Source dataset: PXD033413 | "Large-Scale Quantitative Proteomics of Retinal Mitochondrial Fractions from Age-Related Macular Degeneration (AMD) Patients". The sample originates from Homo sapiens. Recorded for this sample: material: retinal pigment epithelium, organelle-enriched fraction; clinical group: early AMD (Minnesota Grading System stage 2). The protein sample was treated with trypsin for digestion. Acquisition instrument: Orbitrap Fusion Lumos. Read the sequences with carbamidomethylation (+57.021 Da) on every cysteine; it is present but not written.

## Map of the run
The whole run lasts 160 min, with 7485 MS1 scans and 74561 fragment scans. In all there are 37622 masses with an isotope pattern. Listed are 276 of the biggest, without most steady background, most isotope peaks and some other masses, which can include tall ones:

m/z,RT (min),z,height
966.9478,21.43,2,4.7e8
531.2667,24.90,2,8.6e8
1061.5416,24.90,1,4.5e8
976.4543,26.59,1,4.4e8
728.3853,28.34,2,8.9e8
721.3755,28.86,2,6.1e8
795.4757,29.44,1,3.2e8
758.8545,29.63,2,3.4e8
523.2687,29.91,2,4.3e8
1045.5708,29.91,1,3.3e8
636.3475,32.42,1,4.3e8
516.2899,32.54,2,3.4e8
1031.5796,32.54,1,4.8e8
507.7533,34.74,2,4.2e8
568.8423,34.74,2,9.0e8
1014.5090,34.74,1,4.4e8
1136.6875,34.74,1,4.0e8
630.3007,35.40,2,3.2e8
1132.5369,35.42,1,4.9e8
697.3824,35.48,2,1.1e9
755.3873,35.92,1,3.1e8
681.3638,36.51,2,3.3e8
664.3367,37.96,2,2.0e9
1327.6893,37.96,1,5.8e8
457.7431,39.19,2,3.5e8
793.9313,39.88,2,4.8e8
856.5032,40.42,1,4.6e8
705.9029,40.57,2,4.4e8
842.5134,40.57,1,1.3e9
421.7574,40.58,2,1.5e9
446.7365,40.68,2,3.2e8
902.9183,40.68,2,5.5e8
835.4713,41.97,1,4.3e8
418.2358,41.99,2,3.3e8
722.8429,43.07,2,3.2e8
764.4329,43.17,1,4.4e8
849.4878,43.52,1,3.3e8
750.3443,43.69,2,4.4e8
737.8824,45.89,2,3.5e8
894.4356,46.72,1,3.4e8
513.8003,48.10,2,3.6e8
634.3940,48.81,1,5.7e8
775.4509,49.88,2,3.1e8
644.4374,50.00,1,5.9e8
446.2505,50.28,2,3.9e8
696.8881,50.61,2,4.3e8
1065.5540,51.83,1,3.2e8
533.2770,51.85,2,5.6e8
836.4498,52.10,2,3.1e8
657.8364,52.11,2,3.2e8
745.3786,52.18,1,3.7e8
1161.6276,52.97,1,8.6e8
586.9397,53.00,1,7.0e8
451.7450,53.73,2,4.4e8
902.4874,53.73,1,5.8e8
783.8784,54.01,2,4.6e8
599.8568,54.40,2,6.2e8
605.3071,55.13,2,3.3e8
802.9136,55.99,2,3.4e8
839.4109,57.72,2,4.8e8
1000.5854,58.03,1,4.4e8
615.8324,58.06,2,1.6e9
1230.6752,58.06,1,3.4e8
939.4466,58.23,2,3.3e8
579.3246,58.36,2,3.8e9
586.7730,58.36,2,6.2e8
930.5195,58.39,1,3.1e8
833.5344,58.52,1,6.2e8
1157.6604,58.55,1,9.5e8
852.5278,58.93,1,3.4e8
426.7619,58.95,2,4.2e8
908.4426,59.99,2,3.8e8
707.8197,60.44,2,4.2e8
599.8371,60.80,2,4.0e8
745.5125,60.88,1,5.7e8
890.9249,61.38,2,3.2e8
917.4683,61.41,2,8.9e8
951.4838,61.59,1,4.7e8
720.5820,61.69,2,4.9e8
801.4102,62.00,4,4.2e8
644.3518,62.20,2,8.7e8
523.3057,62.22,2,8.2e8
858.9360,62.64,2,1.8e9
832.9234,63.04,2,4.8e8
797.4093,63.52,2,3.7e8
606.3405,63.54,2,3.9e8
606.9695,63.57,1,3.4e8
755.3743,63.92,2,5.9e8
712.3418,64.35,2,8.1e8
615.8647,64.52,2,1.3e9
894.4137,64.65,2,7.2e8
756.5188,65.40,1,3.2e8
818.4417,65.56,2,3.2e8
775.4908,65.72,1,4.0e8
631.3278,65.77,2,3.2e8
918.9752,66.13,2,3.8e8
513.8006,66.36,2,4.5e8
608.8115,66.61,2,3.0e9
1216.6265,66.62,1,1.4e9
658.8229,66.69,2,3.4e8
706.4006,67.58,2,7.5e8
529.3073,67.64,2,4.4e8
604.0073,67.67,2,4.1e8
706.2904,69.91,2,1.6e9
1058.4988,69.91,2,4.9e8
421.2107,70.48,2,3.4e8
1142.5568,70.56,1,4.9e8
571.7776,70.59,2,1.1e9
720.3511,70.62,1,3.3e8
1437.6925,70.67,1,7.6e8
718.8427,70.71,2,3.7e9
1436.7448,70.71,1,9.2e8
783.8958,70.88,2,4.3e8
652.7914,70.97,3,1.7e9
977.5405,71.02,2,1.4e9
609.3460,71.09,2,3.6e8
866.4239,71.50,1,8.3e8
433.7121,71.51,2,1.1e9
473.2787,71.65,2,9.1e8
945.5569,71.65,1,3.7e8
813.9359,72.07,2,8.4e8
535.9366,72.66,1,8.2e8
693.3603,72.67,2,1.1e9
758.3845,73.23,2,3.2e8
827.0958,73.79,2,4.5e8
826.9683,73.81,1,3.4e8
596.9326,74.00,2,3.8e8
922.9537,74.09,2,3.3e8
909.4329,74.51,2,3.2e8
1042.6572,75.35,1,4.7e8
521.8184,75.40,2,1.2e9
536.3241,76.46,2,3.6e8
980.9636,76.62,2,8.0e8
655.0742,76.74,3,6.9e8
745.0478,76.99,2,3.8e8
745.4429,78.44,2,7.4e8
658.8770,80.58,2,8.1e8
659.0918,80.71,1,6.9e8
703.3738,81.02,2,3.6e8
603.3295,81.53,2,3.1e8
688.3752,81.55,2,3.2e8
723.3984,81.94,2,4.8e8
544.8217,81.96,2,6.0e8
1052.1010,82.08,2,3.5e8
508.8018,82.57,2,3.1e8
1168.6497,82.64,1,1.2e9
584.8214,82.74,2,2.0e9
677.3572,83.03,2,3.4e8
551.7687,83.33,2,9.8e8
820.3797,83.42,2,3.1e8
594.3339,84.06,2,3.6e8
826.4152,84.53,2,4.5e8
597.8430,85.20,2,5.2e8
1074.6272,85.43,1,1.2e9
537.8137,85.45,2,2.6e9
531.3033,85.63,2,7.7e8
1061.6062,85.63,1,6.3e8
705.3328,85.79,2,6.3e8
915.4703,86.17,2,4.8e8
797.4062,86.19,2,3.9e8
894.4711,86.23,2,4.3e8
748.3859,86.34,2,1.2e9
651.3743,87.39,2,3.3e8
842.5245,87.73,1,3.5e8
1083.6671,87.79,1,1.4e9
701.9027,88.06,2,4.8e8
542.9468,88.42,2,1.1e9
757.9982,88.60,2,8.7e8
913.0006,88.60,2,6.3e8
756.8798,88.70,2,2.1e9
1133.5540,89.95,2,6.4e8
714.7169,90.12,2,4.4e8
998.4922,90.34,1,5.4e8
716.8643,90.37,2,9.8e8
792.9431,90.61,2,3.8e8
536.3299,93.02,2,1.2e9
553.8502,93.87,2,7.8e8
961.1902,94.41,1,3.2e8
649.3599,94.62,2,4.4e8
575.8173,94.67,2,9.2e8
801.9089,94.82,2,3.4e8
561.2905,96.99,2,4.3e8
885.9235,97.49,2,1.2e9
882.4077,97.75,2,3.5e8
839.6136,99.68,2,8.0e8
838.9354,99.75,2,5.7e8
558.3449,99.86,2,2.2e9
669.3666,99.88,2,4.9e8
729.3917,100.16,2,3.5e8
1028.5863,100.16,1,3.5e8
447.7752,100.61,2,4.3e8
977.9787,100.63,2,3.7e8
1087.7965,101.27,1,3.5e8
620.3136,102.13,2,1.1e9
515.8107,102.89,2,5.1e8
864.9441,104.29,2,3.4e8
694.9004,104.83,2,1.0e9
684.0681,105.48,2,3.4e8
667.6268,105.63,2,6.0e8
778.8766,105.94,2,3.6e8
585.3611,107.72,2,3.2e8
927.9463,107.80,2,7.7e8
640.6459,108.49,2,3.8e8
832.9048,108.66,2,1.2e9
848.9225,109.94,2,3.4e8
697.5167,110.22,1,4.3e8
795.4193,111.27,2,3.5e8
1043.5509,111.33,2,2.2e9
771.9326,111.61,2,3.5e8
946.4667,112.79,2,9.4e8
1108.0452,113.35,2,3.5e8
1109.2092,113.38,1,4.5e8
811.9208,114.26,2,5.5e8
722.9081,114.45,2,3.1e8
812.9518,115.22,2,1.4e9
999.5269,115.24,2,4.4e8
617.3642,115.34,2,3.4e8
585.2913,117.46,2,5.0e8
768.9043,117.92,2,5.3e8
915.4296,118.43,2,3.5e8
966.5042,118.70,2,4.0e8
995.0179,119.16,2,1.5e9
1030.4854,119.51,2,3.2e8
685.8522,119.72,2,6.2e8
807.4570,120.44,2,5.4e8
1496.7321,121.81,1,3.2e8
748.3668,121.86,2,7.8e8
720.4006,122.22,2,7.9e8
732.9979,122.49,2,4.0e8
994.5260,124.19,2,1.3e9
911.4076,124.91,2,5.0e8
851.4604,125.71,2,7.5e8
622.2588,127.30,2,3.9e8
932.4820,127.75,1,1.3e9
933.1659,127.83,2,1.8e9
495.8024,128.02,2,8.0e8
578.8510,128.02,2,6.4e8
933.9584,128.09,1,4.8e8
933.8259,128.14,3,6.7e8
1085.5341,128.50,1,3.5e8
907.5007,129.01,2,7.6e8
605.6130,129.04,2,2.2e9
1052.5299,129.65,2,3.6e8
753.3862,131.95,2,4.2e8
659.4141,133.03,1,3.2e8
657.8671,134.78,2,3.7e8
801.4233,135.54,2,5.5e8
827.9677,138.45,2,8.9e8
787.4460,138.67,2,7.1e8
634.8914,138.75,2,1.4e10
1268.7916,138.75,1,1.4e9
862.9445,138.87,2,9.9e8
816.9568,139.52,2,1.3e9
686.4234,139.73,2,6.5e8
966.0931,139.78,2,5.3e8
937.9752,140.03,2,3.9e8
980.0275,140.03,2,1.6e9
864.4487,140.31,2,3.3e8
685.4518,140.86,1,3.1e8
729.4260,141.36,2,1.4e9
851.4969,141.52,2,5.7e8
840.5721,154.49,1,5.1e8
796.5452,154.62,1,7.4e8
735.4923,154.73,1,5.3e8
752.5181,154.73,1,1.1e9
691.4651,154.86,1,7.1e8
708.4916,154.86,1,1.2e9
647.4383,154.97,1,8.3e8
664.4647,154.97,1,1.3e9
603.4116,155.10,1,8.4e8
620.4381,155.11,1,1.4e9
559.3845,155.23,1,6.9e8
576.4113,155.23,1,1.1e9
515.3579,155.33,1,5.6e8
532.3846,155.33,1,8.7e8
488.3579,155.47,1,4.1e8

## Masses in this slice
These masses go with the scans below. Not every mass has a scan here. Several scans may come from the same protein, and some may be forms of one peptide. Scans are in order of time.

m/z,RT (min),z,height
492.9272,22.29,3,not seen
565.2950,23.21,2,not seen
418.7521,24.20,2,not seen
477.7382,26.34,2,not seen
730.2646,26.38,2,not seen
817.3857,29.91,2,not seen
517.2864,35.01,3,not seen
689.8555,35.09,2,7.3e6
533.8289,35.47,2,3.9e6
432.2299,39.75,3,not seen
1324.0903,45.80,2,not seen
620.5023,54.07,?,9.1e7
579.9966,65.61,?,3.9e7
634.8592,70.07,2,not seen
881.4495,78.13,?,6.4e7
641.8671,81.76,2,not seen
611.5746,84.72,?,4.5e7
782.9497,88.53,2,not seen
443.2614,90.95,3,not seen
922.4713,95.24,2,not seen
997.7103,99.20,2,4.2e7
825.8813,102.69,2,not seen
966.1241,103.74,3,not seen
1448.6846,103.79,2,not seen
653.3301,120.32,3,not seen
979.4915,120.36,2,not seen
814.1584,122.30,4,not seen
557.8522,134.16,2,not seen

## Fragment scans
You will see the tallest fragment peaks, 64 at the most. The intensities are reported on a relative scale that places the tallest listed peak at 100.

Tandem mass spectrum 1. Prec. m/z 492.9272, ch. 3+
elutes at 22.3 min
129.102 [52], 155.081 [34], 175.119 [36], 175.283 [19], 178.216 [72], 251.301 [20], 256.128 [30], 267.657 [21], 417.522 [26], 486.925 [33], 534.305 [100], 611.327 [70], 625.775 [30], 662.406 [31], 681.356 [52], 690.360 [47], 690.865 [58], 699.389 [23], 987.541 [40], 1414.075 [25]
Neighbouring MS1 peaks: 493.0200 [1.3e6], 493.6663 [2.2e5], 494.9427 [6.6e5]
Possible peptides:
* PGTPHSHTKPYVR, secure
Protein: Large ribosomal subunit protein eL18 (RPL18, Q07020)
Fragment matches: 155.081: b2, 175.119: y1, 256.128: b3, 267.657: y4^2, 486.925: precursor-H2O^3, 534.305: y4, 611.327: y10^2, 662.406: y5, 681.356: y12-H2O^2, 690.360: y12^2, 690.865: y12^2 13C, 987.541: y8

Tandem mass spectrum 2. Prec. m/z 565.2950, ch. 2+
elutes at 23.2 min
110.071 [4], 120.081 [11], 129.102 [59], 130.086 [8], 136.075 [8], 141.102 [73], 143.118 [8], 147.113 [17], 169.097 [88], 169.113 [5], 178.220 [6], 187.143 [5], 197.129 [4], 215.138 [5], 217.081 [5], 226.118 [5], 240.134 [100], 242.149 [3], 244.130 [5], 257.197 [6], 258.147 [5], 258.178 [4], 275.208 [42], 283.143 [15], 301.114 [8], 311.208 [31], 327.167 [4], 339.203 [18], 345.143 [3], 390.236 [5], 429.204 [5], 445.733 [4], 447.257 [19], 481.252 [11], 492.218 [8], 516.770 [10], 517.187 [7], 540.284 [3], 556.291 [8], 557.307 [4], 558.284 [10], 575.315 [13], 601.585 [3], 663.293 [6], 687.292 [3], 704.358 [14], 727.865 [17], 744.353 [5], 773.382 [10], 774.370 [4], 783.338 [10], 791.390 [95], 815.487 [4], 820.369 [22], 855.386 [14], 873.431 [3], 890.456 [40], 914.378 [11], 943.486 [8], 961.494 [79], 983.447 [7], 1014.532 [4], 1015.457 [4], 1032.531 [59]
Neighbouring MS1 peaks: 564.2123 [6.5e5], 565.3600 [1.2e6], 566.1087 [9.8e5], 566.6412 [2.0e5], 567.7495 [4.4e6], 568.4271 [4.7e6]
Possible peptides:
* PAAVSEQGDKK, secure
Protein: Sodium/potassium-transporting ATPase subunit alpha-1 (ATP1A1, P05023)
Fragment matches: 129.102: y1-H2O, 130.086: y1-NH3, 141.102: a2, 147.113: y1, 169.097: b2, 217.081: int SE, 240.134: b3, 242.149: int AAV, 244.130: int DK, 257.197: y2-H2O, 258.147: int AVS, 258.178: y2-NH3, 275.208: y2, 301.114: int QGD, 311.208: a4, 339.203: b4, 345.143: int SEQ, 390.236: y3, 445.733: y8^2, 447.257: y4, 481.252: y9^2, 516.770: y10^2, 556.291: precursor-H2O^2, 557.307: y5-H2O, 558.284: y5-NH3, 575.315: y5, 704.358: y6, 773.382: y7-H2O, 774.370: y7-NH3, 791.390: y7, 855.386: b9, 873.431: y8-NH3, 890.456: y8, 943.486: y9-H2O, 961.494: y9, 1032.531: y10

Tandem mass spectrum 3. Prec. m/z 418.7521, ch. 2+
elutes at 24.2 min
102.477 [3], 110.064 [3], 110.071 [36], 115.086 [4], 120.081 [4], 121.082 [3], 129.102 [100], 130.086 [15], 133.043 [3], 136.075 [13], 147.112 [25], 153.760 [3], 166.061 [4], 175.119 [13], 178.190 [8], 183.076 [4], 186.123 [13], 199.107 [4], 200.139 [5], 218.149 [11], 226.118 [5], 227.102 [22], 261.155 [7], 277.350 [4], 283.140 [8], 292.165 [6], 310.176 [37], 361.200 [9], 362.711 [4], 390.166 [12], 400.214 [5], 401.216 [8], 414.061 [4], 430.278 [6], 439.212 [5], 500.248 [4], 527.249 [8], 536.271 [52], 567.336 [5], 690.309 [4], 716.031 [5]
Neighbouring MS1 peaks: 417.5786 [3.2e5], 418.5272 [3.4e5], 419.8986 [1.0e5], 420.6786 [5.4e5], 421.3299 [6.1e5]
Possible peptides:
* KYKQAAK, favoured
Protein: COP9 signalosome complex subunit 1 (GPS1, Q13098), if the peptide is right
Fragment matches: 129.102: y1-H2O, 130.086: y1-NH3, 136.075: imm. Y, 147.112: y1, 200.139: y2-H2O, 218.149: y2, 292.165: b2, 310.176: b5^2, 400.214: y4-NH3

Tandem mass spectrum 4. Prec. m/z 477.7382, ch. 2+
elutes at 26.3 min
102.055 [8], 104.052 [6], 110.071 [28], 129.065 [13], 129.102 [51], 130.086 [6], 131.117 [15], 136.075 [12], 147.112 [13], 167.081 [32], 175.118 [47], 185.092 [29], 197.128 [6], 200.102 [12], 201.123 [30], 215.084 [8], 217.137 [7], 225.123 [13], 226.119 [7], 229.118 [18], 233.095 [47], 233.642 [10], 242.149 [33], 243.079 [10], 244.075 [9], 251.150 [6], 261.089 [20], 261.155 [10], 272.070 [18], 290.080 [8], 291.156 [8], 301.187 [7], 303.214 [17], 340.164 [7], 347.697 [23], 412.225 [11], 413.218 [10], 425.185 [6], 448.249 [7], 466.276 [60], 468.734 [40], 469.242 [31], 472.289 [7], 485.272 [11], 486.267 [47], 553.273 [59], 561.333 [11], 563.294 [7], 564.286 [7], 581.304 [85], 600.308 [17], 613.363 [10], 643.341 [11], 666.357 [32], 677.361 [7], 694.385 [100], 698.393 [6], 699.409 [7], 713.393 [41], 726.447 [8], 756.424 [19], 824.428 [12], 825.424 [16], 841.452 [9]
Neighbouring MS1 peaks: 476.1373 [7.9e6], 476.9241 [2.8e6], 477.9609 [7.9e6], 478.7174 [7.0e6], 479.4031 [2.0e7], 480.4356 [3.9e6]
Possible peptides:
* EMLDYKR, secure
Protein: UBX domain-containing protein 4 (UBXN4, Q92575)
Fragment matches: 102.055: a1, 104.052: imm. M, 136.075: imm. Y, 175.118: y1, 201.123: int LD-CO, 229.118: int LD, 233.095: a2, 243.079: b2-H2O, 261.089: b2, 291.156: y4^2, 303.214: y2, 347.697: y5^2, 413.218: y6^2, 466.276: y3, 468.734: precursor-H2O^2, 563.294: y4-H2O, 581.304: y4, 677.361: y5-NH3, 694.385: y5, 825.424: y6

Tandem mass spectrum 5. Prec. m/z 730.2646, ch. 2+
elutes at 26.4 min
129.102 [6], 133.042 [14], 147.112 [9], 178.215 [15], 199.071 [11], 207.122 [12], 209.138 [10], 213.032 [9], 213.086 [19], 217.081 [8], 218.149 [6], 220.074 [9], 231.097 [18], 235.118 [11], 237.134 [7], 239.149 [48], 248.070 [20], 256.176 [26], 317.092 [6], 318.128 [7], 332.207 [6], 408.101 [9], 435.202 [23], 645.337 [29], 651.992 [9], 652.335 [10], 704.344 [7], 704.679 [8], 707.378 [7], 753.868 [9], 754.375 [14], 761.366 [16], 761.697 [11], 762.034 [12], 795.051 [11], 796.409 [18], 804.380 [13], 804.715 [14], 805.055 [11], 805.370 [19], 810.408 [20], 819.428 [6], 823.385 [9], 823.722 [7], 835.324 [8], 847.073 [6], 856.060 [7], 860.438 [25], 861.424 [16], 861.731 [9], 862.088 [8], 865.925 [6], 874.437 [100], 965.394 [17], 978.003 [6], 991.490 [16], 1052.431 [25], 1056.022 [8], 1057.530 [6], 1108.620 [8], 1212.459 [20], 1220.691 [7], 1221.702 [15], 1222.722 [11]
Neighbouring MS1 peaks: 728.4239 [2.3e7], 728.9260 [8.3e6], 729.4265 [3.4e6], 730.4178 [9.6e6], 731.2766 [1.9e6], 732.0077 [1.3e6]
Possible peptides:
* SCCSCCPLGCAK, secure
Protein: Metallothionein-1H (MT1H, P80294) (or a close relative)
Fragment matches: 129.102: y1-H2O, 133.042: imm. C(cam), 147.112: y1, 218.149: y2, 220.074: a2, 248.070: b2, 408.101: b3, 435.202: y4, 645.337: y6, 805.370: y7, 965.394: y8, 1052.431: y9, 1212.459: y10

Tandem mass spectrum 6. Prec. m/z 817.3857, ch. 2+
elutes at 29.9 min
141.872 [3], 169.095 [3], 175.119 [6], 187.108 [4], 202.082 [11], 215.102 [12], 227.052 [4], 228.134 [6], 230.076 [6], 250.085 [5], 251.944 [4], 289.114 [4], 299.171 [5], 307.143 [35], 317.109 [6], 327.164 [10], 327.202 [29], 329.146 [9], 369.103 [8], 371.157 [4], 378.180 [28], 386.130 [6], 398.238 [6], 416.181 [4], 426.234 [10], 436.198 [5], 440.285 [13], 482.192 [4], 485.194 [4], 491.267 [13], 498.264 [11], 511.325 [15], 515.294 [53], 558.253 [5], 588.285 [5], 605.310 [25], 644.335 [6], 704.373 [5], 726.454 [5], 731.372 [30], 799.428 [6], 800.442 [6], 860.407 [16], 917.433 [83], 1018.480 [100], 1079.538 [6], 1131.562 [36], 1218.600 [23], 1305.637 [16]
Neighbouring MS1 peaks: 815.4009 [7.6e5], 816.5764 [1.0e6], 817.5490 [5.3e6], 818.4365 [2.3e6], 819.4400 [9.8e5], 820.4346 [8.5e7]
Possible peptides:
* VDNSSLTGESEPQTR[+14.0157], uncertain
Protein: Sodium/potassium-transporting ATPase subunit alpha-1 (ATP1A1, P05023) (or a close relative), if the peptide is right
Fragment matches: 187.108: a2, 202.082: int NS, 215.102: b2, 230.076: int DN, 289.114: int NSS, 317.109: int DNS, 327.164: int PQT, 329.146: b3, 416.181: b4, 485.194: b5-H2O, 498.264: y4-NH3, 515.294: y4, 644.335: y5, 731.372: y6, 860.407: y7, 917.433: y8, 1018.480: y9, 1131.562: y10, 1218.600: y11, 1305.637: y12

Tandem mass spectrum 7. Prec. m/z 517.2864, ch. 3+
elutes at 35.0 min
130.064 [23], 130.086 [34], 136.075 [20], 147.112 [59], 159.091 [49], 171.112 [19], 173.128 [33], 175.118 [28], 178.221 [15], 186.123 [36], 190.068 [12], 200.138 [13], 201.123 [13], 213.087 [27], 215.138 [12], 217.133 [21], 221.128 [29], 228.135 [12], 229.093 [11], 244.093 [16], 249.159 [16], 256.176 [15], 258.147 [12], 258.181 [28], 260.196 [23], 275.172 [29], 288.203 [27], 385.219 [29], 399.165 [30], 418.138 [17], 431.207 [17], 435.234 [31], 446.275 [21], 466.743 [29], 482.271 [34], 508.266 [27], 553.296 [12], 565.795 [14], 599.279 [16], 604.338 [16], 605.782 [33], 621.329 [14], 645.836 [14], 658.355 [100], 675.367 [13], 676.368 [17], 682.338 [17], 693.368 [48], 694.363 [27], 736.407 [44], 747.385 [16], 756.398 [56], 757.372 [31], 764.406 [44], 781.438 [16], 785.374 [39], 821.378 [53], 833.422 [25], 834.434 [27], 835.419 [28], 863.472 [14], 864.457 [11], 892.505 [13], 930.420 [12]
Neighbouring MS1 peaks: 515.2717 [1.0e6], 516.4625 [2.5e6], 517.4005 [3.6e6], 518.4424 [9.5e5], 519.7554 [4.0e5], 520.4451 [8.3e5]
Possible peptides:
* VREPPNAKPDWLK, secure
Protein: NADH dehydrogenase [ubiquinone] 1 subunit C1, mitochondrial (NDUFC1, O43677)
Fragment matches: 130.086: y1-NH3, 147.112: y1, 159.091: imm. W, 256.176: b2, 260.196: y2, 385.219: b3, 399.165: int PDW, 446.275: y3, 482.271: b4, 645.836: b11^2, 658.355: y5, 693.368: b6, 736.407: a7, 747.385: b7-NH3, 764.406: b7, 892.505: b8

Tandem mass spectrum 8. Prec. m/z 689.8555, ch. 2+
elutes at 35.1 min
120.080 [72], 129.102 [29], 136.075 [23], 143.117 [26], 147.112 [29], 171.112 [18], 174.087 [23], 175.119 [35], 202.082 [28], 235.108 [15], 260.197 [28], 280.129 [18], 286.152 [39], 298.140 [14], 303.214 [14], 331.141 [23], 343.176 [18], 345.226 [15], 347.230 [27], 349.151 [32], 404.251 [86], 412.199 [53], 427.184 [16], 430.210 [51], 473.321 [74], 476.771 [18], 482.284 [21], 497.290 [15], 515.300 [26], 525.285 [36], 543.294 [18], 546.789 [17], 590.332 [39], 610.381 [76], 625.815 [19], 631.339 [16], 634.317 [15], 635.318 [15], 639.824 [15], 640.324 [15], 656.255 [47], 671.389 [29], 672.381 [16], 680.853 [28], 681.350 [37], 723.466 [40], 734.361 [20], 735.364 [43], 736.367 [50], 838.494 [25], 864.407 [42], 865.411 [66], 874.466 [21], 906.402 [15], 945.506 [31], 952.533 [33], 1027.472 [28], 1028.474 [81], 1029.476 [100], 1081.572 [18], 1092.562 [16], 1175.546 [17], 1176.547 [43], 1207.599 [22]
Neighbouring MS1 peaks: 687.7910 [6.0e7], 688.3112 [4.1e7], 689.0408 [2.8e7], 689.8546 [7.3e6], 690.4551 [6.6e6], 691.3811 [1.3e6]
Possible peptides:
* [-17.0265]-QSVENDIHGLRK, secure
Protein: Keratin, type I cytoskeletal 18 (KRT18, P05783) (or a close relative)
Fragment matches: 129.102: y1-H2O, 147.112: y1, 280.129: b3-H2O, 298.140: b3, 303.214: y2, 427.184: b4, 473.321: y4, 476.771: y8^2, 610.381: y5, 656.255: b6, 680.853: precursor-H2O^2, 681.350: precursor-NH3^2, 723.466: y6, 838.494: y7, 906.402: b8, 952.533: y8, 1081.572: y9

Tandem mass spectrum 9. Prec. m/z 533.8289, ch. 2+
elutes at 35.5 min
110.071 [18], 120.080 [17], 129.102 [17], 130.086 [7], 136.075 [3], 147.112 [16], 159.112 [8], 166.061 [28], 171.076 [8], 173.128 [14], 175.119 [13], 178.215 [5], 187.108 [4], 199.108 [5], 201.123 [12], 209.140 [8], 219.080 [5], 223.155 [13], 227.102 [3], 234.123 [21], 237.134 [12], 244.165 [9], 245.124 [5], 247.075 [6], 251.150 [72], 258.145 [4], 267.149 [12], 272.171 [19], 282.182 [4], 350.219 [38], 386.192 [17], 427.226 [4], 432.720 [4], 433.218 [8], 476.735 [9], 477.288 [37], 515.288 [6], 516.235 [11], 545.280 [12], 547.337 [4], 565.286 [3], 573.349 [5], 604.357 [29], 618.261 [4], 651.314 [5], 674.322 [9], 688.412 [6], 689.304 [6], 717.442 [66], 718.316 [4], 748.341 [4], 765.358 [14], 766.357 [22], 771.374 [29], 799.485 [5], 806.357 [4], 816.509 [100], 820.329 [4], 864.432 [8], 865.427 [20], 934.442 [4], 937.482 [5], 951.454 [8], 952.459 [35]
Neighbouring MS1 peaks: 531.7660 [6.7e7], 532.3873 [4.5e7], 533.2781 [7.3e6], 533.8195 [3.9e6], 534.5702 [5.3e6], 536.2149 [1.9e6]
Possible peptides:
* IHVLGFRPK, secure
Protein: Interphotoreceptor matrix proteoglycan 1 (IMPG1, Q17R60)
Fragment matches: 110.071: imm. H, 120.080: imm. F, 129.102: y1-H2O, 130.086: y1-NH3, 147.112: y1, 209.140: int HV-CO, 223.155: a2, 237.134: int HV, 244.165: y2, 251.150: b2, 350.219: b3, 477.288: y8^2, 547.337: y4, 604.357: y5, 717.442: y6, 799.485: y7-NH3, 816.509: y7

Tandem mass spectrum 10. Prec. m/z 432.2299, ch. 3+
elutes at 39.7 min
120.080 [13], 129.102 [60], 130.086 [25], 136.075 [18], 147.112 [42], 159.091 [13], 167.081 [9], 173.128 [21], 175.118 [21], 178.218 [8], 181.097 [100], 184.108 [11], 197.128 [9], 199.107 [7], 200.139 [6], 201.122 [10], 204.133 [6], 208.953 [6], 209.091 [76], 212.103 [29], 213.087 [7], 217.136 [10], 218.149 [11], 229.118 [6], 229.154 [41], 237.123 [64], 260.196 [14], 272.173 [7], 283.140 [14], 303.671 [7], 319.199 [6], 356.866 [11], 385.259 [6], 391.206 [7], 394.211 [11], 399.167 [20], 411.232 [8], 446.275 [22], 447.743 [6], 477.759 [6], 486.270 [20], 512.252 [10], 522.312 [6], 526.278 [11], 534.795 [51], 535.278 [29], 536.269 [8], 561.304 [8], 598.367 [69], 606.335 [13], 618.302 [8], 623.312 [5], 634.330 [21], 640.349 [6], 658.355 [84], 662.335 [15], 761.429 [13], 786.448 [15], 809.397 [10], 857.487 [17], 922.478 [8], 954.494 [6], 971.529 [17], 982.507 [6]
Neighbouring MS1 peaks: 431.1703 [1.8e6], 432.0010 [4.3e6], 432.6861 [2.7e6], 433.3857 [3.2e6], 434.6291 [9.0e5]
Compared with scan 7, this peptide measures about 255.17 Da lighter. Shared peaks include that scan's y1, y2, y3 and y5.
Possible peptides:
* EPPNAKPDWLK, secure
Protein: NADH dehydrogenase [ubiquinone] 1 subunit C1, mitochondrial (NDUFC1, O43677)
Fragment matches: 129.102: y1-H2O, 130.086: y1-NH3, 147.112: y1, 159.091: imm. W, 199.107: a2, 209.091: b2-H2O, 260.196: y2, 283.140: int PNA, 356.866: y9^3, 399.167: int PDW, 411.232: int PNAK, 446.275: y3, 477.759: y8-NH3^2, 486.270: y8^2, 512.252: int PDWL, 526.278: y9-NH3^2, 534.795: y9^2, 561.304: y4, 623.312: int PNAKPD, 640.349: y5-H2O, 658.355: y5, 786.448: y6, 857.487: y7, 954.494: y8-NH3, 971.529: y8

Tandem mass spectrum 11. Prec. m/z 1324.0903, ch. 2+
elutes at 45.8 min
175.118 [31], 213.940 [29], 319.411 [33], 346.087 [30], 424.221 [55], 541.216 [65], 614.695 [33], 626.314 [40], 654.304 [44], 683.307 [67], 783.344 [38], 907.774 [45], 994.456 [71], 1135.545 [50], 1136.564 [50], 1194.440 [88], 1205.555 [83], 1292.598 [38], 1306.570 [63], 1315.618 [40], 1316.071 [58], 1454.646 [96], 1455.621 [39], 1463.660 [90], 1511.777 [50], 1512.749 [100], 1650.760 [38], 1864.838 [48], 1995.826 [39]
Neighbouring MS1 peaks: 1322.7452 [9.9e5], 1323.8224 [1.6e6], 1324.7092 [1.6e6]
Possible peptides:
* SVCGHLENTSVGNSPNPSSAENSFR, probable
Protein: GRAM domain-containing protein 2B (GRAMD2B, Q96HH9)
Fragment matches: 175.118: y1, 541.216: b5, 654.304: b6, 783.344: b7, 994.456: y9, 1205.555: y11, 1292.598: y12, 1463.660: y14, 1864.838: y18

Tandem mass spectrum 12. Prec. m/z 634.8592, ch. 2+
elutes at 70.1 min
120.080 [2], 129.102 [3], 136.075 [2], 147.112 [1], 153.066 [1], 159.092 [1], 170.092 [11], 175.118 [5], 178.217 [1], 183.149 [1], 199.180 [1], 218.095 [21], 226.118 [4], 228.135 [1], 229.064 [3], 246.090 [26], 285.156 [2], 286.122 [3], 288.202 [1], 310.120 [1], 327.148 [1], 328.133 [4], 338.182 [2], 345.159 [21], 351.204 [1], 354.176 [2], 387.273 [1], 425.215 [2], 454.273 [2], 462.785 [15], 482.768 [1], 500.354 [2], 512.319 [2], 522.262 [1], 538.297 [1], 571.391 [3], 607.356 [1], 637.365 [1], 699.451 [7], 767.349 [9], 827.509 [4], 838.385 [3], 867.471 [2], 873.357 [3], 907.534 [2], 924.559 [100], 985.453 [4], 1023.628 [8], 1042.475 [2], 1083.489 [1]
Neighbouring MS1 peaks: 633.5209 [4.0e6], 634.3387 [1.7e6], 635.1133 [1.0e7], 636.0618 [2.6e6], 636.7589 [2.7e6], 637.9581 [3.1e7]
Possible peptides:
* NMVPQQALVIR, secure
Protein: Sodium/potassium-transporting ATPase subunit alpha-1 (ATP1A1, P05023) (or a close relative)
Fragment matches: 175.118: y1, 218.095: a2, 226.118: int PQ, 229.064: b2-NH3, 246.090: b2, 288.202: y2, 327.148: b3-H2O, 328.133: b3-NH3, 345.159: b3, 354.176: int PQQ, 387.273: y3, 425.215: int PQQA, 454.273: y8-NH3^2, 462.785: y8^2, 500.354: y4, 512.319: y9^2, 538.297: int PQQAL, 571.391: y5, 637.365: int PQQALV, 699.451: y6, 827.509: y7, 907.534: y8-NH3, 924.559: y8, 1023.628: y9

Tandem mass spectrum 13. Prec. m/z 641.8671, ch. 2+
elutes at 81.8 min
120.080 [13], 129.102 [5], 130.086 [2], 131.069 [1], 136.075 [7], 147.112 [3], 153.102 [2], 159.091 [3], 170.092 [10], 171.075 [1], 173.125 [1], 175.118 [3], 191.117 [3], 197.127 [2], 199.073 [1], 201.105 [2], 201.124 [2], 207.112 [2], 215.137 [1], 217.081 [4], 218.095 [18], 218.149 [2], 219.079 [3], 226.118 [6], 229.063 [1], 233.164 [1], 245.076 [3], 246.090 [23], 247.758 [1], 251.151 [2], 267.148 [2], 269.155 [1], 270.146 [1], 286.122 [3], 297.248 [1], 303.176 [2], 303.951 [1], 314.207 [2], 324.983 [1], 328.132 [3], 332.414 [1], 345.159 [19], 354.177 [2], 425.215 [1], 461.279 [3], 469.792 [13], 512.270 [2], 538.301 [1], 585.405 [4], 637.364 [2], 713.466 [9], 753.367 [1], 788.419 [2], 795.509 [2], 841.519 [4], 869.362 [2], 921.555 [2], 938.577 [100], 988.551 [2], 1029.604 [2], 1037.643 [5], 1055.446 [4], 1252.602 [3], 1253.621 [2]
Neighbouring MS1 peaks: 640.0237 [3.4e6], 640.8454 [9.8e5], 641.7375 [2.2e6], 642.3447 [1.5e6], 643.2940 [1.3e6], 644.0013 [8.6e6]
Possible peptides:
* NMVPQQALVIR[+14.0157], uncertain
Protein: Sodium/potassium-transporting ATPase subunit alpha-1 (ATP1A1, P05023) (or a close relative), if the peptide is right
Fragment matches: 197.127: int VP, 218.095: a2, 226.118: int PQ, 229.063: b2-NH3, 246.090: b2, 328.132: b3-NH3, 345.159: b3, 354.177: int PQQ, 425.215: int PQQA, 461.279: y8-NH3^2, 469.792: y8^2, 538.301: int PQQAL, 585.405: y5, 637.364: int PQQALV, 713.466: y6, 841.519: y7, 921.555: y8-NH3, 938.577: y8, 1037.643: y9

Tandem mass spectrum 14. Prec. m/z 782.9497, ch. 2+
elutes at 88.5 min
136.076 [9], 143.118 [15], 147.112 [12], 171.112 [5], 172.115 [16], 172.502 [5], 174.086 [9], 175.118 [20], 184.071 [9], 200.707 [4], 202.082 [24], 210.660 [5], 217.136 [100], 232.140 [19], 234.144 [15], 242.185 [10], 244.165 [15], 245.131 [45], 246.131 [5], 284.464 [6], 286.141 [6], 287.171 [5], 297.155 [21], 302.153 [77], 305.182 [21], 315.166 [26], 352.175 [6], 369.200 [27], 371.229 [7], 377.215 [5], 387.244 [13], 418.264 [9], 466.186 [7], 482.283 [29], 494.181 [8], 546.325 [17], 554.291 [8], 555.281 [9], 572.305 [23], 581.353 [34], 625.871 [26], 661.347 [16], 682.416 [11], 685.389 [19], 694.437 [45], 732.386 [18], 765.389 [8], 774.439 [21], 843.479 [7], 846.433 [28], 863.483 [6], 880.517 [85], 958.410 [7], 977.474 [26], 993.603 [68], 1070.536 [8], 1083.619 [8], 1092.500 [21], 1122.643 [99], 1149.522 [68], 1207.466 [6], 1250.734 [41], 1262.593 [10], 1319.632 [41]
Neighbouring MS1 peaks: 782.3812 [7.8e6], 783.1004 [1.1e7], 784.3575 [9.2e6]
Possible peptides:
* NSLKELWLVIHGR, secure
Protein: Cytochrome b5 type B (CYB5B, O43169)
Fragment matches: 174.086: a2, 175.118: y1, 184.071: b2-H2O, 202.082: b2, 232.140: y2, 242.185: int LK, 287.171: a3, 297.155: b3-H2O, 315.166: b3, 352.175: y3-NH3, 369.200: y3, 371.229: int LKE, 482.283: y4, 554.291: b5-H2O, 555.281: b5-NH3, 572.305: b5, 581.353: y5, 625.871: y10^2, 682.416: y11^2, 685.389: b6, 694.437: y6, 774.439: precursor-NH3^2, 863.483: y7-NH3, 880.517: y7, 993.603: y8, 1083.619: b9, 1122.643: y9, 1250.734: y10

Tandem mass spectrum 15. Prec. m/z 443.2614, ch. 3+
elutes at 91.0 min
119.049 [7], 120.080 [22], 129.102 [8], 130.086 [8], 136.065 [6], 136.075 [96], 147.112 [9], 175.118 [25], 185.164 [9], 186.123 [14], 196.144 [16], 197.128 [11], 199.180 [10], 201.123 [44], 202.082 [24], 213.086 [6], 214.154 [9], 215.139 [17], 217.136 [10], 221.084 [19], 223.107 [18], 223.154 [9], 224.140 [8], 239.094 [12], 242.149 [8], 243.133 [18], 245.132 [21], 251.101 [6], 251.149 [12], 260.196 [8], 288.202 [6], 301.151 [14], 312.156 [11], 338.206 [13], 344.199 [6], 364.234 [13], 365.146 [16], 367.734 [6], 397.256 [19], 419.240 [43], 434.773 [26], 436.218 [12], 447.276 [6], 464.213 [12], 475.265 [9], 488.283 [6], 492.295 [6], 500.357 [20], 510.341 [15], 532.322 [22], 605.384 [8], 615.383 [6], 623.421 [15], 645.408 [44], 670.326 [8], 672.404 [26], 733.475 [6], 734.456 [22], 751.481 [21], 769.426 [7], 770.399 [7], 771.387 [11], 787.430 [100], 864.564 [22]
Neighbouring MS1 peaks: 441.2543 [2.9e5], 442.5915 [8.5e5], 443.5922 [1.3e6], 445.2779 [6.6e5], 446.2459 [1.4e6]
Possible peptides:
* YSNVIQLLHIK, secure
Protein: Inositol 1,4,5-trisphosphate-gated calcium channel ITPR2 (ITPR2, Q14571)
Fragment matches: 129.102: y1-H2O, 130.086: y1-NH3, 136.075: imm. Y, 147.112: y1, 223.107: a2, 251.101: b2, 260.196: y2, 301.151: int SNV, 364.234: int LLH, 365.146: b3, 367.734: y6-NH3^2, 397.256: y3, 436.218: a4, 464.213: b4, 492.295: int QLLH, 510.341: y4, 623.421: y5, 734.456: y6-NH3, 751.481: y6, 864.564: y7

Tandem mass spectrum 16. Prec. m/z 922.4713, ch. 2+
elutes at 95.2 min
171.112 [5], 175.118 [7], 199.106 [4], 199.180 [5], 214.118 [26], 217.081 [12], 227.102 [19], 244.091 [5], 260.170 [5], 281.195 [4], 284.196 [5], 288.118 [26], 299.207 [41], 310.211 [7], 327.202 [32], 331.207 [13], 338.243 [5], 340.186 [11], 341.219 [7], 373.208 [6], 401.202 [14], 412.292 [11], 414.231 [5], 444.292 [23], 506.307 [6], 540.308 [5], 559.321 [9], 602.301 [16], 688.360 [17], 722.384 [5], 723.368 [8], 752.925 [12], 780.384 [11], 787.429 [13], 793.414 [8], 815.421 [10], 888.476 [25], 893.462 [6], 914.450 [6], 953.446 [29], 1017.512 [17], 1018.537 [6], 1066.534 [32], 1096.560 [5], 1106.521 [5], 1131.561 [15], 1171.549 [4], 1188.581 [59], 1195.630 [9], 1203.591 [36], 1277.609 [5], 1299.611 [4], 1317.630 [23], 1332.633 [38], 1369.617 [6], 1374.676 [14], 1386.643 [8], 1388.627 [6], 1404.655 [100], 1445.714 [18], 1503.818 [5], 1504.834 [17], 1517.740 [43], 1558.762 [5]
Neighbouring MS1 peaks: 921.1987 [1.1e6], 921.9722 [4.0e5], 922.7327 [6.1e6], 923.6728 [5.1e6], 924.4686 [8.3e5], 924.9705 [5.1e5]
Possible peptides:
* GVGIISEGNETVEDIAAR[+14.0157], uncertain
Protein: Sodium/potassium-transporting ATPase subunit alpha-1 (ATP1A1, P05023) (or a close relative), if the peptide is right
Fragment matches: 171.112: int GI, 214.118: b3, 217.081: int SE, 244.091: int NE, 260.170: y2, 284.196: int GII, 299.207: a4, 327.202: b4, 331.207: y3, 444.292: y4, 559.321: y5, 688.360: y6, 787.429: y7, 888.476: y8, 1017.512: y9, 1131.561: y10, 1171.549: y11-NH3, 1188.581: y11, 1299.611: y12-H2O, 1317.630: y12, 1386.643: y13-H2O, 1404.655: y13, 1517.740: y14

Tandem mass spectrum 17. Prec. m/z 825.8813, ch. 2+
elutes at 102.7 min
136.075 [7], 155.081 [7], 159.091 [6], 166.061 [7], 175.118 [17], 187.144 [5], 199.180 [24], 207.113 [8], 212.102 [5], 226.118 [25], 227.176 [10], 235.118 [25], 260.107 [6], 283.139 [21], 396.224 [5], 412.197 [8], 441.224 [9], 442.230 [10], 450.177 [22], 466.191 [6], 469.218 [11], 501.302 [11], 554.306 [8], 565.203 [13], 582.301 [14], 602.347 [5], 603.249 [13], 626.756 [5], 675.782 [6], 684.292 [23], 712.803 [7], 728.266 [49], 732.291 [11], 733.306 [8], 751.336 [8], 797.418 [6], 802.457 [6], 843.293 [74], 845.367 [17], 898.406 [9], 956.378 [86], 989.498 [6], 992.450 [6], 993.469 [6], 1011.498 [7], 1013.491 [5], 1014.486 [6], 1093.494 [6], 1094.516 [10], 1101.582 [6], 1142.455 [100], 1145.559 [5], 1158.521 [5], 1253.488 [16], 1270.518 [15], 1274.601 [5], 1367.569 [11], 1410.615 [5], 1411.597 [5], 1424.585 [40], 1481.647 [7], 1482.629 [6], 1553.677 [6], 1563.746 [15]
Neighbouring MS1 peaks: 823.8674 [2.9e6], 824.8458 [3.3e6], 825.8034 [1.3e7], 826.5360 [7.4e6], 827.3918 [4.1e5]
Possible peptides:
* LLGPQWLDYDCDR, secure
Protein: MTOR-associated protein MEAK7 (MEAK7, Q6P9B6)
Fragment matches: 136.075: imm. Y, 155.081: int GP, 159.091: imm. W, 175.118: y1, 199.180: a2, 226.118: int PQ, 227.176: b2, 283.139: int GPQ, 396.224: int LGPQ, 412.197: int PQW, 450.177: y3, 469.218: int GPQW, 565.203: y4, 626.756: y9-H2O^2, 684.292: y10^2, 712.803: y11^2, 728.266: y5, 843.293: y6, 956.378: y7, 1142.455: y8, 1253.488: y9-NH3, 1270.518: y9, 1367.569: y10, 1424.585: y11

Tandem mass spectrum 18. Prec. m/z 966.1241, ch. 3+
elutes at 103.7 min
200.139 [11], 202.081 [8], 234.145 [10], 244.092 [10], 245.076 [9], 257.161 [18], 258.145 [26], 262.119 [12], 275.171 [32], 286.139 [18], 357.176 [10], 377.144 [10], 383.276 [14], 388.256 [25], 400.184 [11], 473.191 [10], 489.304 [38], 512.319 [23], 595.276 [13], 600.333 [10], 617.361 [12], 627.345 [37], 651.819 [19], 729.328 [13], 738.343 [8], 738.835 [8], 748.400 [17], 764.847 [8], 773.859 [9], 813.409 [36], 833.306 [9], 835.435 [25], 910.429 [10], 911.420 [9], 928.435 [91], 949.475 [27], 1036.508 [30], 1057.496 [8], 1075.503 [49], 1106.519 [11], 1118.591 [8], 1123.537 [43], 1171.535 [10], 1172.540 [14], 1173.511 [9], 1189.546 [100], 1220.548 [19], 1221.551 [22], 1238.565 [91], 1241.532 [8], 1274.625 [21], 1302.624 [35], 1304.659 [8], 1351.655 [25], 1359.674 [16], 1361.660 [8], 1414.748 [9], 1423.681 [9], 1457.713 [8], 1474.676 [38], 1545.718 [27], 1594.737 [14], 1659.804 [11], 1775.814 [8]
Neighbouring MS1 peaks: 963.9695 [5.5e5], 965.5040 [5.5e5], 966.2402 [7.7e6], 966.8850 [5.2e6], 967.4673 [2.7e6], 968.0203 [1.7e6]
Possible peptides:
* RLLEDGEDFNLGDALDSSNSMQTIQK, secure
Protein: Keratin, type I cytoskeletal 18 (KRT18, P05783) (or a close relative)
Fragment matches: 202.081: int SN, 244.092: int GDA, 245.076: int ED, 257.161: y2-H2O, 258.145: y2-NH3, 262.119: int FN, 275.171: y2, 286.139: int LGD, 357.176: int LGDA, 377.144: int DFN, 383.276: b3, 388.256: y3, 400.184: int NLGD, 489.304: y4, 512.319: b4, 595.276: b10^2, 600.333: y5-NH3, 617.361: y5, 627.345: b5, 651.819: b11^2, 729.328: b13-NH3^2, 748.400: y6, 764.847: b14-NH3^2, 813.409: b7, 835.435: y7, 910.429: b8-H2O, 928.435: b8, 949.475: y8, 1036.508: y9, 1057.496: b9-H2O, 1075.503: b9, 1106.519: y10-NH3, 1123.537: y10, 1171.535: b10-H2O, 1172.540: b10-H2O 13C, 1189.546: b10, 1220.548: y11-H2O, 1221.551: y11-NH3, 1238.565: y11, 1302.624: b11, 1351.655: y12, 1474.676: b13, 1545.718: b14, 1594.737: y15

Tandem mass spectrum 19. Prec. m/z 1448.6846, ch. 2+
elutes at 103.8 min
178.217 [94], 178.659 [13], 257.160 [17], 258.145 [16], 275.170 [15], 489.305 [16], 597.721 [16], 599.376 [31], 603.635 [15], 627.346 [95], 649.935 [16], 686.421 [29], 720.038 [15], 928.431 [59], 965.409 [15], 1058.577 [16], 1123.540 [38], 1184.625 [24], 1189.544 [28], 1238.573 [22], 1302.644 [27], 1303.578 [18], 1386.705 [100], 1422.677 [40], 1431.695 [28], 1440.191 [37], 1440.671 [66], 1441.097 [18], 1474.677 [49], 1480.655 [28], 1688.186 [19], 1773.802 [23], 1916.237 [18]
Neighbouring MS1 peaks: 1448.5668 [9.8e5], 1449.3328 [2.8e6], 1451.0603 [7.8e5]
The same neutral mass as scan 18, in a different charge state and at about the same time. The peaks in common include that scan's b8, b10, b11, b13, y2, y4, y10 and y11.
Possible peptides:
* RLLEDGEDFNLGDALDSSNSMQTIQK, probable
Protein: Keratin, type I cytoskeletal 18 (KRT18, P05783) (or a close relative)
Fragment matches: 257.160: y2-H2O, 258.145: y2-NH3, 275.170: y2, 489.305: y4, 627.346: b5, 928.431: b8, 1123.540: y10, 1189.544: b10, 1238.573: y11, 1302.644: b11, 1422.677: y13, 1440.191: precursor-NH3^2, 1474.677: b13, 1773.802: b16

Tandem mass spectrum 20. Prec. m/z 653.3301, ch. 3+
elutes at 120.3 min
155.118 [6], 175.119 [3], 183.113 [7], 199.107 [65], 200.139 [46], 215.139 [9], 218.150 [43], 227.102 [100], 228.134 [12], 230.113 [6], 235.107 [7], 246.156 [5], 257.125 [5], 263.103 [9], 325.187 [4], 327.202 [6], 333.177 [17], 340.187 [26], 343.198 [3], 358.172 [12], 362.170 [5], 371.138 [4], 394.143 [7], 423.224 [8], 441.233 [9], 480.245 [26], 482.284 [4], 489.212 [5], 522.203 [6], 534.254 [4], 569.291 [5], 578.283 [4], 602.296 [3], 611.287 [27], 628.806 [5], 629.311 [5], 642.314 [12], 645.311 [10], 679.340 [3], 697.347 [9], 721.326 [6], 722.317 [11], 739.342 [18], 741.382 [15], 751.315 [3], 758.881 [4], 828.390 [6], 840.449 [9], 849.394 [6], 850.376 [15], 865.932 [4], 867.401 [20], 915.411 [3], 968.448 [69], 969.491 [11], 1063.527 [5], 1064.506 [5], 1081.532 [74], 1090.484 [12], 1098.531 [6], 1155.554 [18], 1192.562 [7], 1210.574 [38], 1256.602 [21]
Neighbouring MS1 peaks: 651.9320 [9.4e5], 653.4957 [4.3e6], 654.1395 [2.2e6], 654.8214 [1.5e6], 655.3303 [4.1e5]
Possible peptides:
* NLVDFLTGEEVVCHVAR, secure
Protein: Large ribosomal subunit protein mL44 (MRPL44, Q9H9J2)
Fragment matches: 175.119: y1, 200.139: a2, 228.134: b2, 246.156: y2, 327.202: b3, 482.284: y4, 578.283: y10^2, 628.806: y11^2, 629.311: y11^2 13C, 642.314: y5, 741.382: y6, 758.881: y13^2, 840.449: y7, 865.932: y15^2, 969.491: y8, 1098.531: y9, 1155.554: y10, 1256.602: y11

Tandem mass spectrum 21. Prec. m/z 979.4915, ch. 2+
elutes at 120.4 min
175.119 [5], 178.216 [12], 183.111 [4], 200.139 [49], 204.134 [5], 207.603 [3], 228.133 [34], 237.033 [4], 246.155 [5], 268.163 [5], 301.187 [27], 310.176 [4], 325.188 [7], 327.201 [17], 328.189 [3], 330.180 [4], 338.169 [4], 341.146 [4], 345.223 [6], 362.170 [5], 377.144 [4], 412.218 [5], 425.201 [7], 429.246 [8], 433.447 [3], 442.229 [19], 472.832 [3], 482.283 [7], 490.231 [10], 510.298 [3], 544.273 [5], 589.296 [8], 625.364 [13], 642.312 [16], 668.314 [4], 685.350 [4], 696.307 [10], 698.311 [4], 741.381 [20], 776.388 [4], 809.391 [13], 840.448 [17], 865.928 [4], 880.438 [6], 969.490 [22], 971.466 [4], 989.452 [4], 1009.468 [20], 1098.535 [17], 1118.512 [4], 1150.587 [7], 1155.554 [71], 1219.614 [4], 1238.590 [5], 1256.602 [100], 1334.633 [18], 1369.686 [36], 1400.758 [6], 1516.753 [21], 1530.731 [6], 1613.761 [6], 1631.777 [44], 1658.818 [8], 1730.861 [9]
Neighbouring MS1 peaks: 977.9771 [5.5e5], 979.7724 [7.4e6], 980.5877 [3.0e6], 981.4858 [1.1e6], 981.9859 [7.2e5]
The same neutral mass as scan 20, at another charge and at about the same time. Recurring here: that scan's y5, y6, y7, y8, y9, y10, y11 and y15^2.
Possible peptides:
* NLVDFLTGEEVVCHVAR, secure
Protein: Large ribosomal subunit protein mL44 (MRPL44, Q9H9J2)
Fragment matches: 175.119: y1, 200.139: a2, 228.133: b2, 246.155: y2, 310.176: b3-NH3, 327.201: b3, 345.223: y3, 362.170: int VDF, 425.201: b4-NH3, 442.229: b4, 482.283: y4, 589.296: b5, 642.312: y5, 685.350: y12^2, 741.381: y6, 840.448: y7, 865.928: y15^2, 969.490: y8, 1098.535: y9, 1155.554: y10, 1238.590: y11-H2O, 1256.602: y11, 1369.686: y12, 1516.753: y13, 1613.761: b14, 1631.777: y14, 1730.861: y15

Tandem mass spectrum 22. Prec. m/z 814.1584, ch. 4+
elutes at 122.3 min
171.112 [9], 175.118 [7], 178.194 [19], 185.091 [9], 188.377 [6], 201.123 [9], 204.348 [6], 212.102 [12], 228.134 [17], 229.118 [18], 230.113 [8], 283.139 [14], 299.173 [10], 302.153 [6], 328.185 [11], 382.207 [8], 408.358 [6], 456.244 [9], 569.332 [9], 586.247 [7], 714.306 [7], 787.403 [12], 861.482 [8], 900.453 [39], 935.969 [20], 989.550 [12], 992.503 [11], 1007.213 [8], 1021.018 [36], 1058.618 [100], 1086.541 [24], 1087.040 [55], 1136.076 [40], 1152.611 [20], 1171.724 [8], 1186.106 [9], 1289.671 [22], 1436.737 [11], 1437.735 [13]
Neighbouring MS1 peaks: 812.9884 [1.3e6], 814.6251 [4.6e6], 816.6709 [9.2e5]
Possible peptides:
* GIQTSDPNAVVMGLAPEHFHYQILNQAFR, secure
Protein: Haloacid dehalogenase-like hydrolase domain-containing protein 2 (HDHD2, Q9H0R4)
Fragment matches: 171.112: b2, 175.118: y1, 212.102: int PN, 228.134: int LN, 230.113: int QT, 283.139: int PNA, 299.173: b3, 302.153: int MGL, 382.207: b4-H2O, 787.403: y12^2, 900.453: y14^2, 935.969: y15^2, 989.550: y8, 992.503: y16^2, 1021.018: y17^2, 1086.541: y18^2, 1087.040: y18^2 13C, 1136.076: y19^2, 1152.611: y9, 1289.671: y10, 1436.737: y11, 1437.735: y11 13C

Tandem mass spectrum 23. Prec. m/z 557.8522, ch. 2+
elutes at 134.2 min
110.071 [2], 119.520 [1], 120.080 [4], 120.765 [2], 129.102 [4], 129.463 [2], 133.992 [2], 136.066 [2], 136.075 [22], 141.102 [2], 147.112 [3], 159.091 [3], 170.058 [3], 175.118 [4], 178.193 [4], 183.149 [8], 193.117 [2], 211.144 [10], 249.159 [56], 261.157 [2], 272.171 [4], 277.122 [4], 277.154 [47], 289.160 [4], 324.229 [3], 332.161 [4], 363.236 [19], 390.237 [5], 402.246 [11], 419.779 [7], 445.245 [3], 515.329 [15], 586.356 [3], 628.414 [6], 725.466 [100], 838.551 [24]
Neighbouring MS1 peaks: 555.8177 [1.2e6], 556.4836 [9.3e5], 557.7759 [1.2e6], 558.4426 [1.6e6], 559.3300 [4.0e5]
Possible peptides:
* YLLPLILGGR, secure
Protein: Peroxisomal membrane protein PEX14 (PEX14, O75381)
Fragment matches: 136.075: imm. Y, 175.118: y1, 183.149: int LP-CO, 211.144: int LP, 249.159: a2, 277.154: b2, 289.160: y3, 324.229: int LLP, 363.236: y7^2, 390.237: b3, 402.246: y4, 419.779: y8^2, 515.329: y5, 628.414: y6, 725.466: y7, 838.551: y8

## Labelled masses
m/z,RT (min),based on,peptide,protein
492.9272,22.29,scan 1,PGTPHSHTKPYVR,RPL18
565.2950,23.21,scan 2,PAAVSEQGDKK,ATP1A1
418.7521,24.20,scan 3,KYKQAAK (uncertain),"GPS1, if the peptide is right"
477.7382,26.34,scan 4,EMLDYKR,UBXN4
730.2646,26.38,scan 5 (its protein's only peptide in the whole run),SCCSCCPLGCAK,MT1H (or a close relative) (rests on one peptide)
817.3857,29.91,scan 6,VDNSSLTGESEPQTR[+14.0157] (only a guess),"ATP1A1 (or a close relative), if the peptide is right"
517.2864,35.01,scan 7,VREPPNAKPDWLK,NDUFC1
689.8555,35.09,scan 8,[-17.0265]-QSVENDIHGLRK,KRT18 (or a close relative)
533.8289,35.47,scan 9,IHVLGFRPK,IMPG1
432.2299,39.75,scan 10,EPPNAKPDWLK,NDUFC1
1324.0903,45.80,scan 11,SVCGHLENTSVGNSPNPSSAENSFR,GRAMD2B
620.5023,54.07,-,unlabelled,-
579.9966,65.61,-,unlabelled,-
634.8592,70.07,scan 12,NMVPQQALVIR,ATP1A1 (or a close relative)
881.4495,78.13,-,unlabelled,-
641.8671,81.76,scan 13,NMVPQQALVIR[+14.0157] (only a guess),"ATP1A1 (or a close relative), if the peptide is right"
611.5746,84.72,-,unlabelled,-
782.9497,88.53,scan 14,NSLKELWLVIHGR,CYB5B
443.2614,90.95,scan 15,YSNVIQLLHIK,ITPR2
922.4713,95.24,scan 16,GVGIISEGNETVEDIAAR[+14.0157] (uncertain),"ATP1A1 (or a close relative), if the peptide is right"
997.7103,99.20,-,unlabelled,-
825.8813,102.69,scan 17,LLGPQWLDYDCDR,MEAK7
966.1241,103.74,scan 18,RLLEDGEDFNLGDALDSSNSMQTIQK,KRT18 (or a close relative)
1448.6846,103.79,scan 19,RLLEDGEDFNLGDALDSSNSMQTIQK,KRT18 (or a close relative)
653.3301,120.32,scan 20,NLVDFLTGEEVVCHVAR,MRPL44
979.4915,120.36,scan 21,NLVDFLTGEEVVCHVAR,MRPL44
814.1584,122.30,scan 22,GIQTSDPNAVVMGLAPEHFHYQILNQAFR,HDHD2
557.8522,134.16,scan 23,YLLPLILGGR,PEX14

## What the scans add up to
- Scans 2 and 12: 2 peptides of Sodium/potassium-transporting ATPase subunit alpha-1 (ATP1A1, P05023). These scans cover residues 12-22 and 163-173 of its 1023 residues. 1 of the peptides could also come from a close relative. Scans 6, 13 and 16 may belong here too.
- Scans 7 and 10: 2 peptides of NADH dehydrogenase [ubiquinone] 1 subunit C1, mitochondrial (NDUFC1, O43677). These scans cover residues 31-43 of its 76 residues.
- Scans 8, 18 and 19: 2 peptides of Keratin, type I cytoskeletal 18 (KRT18, P05783). These scans cover residues 176-187 and 382-407 of its 430 residues.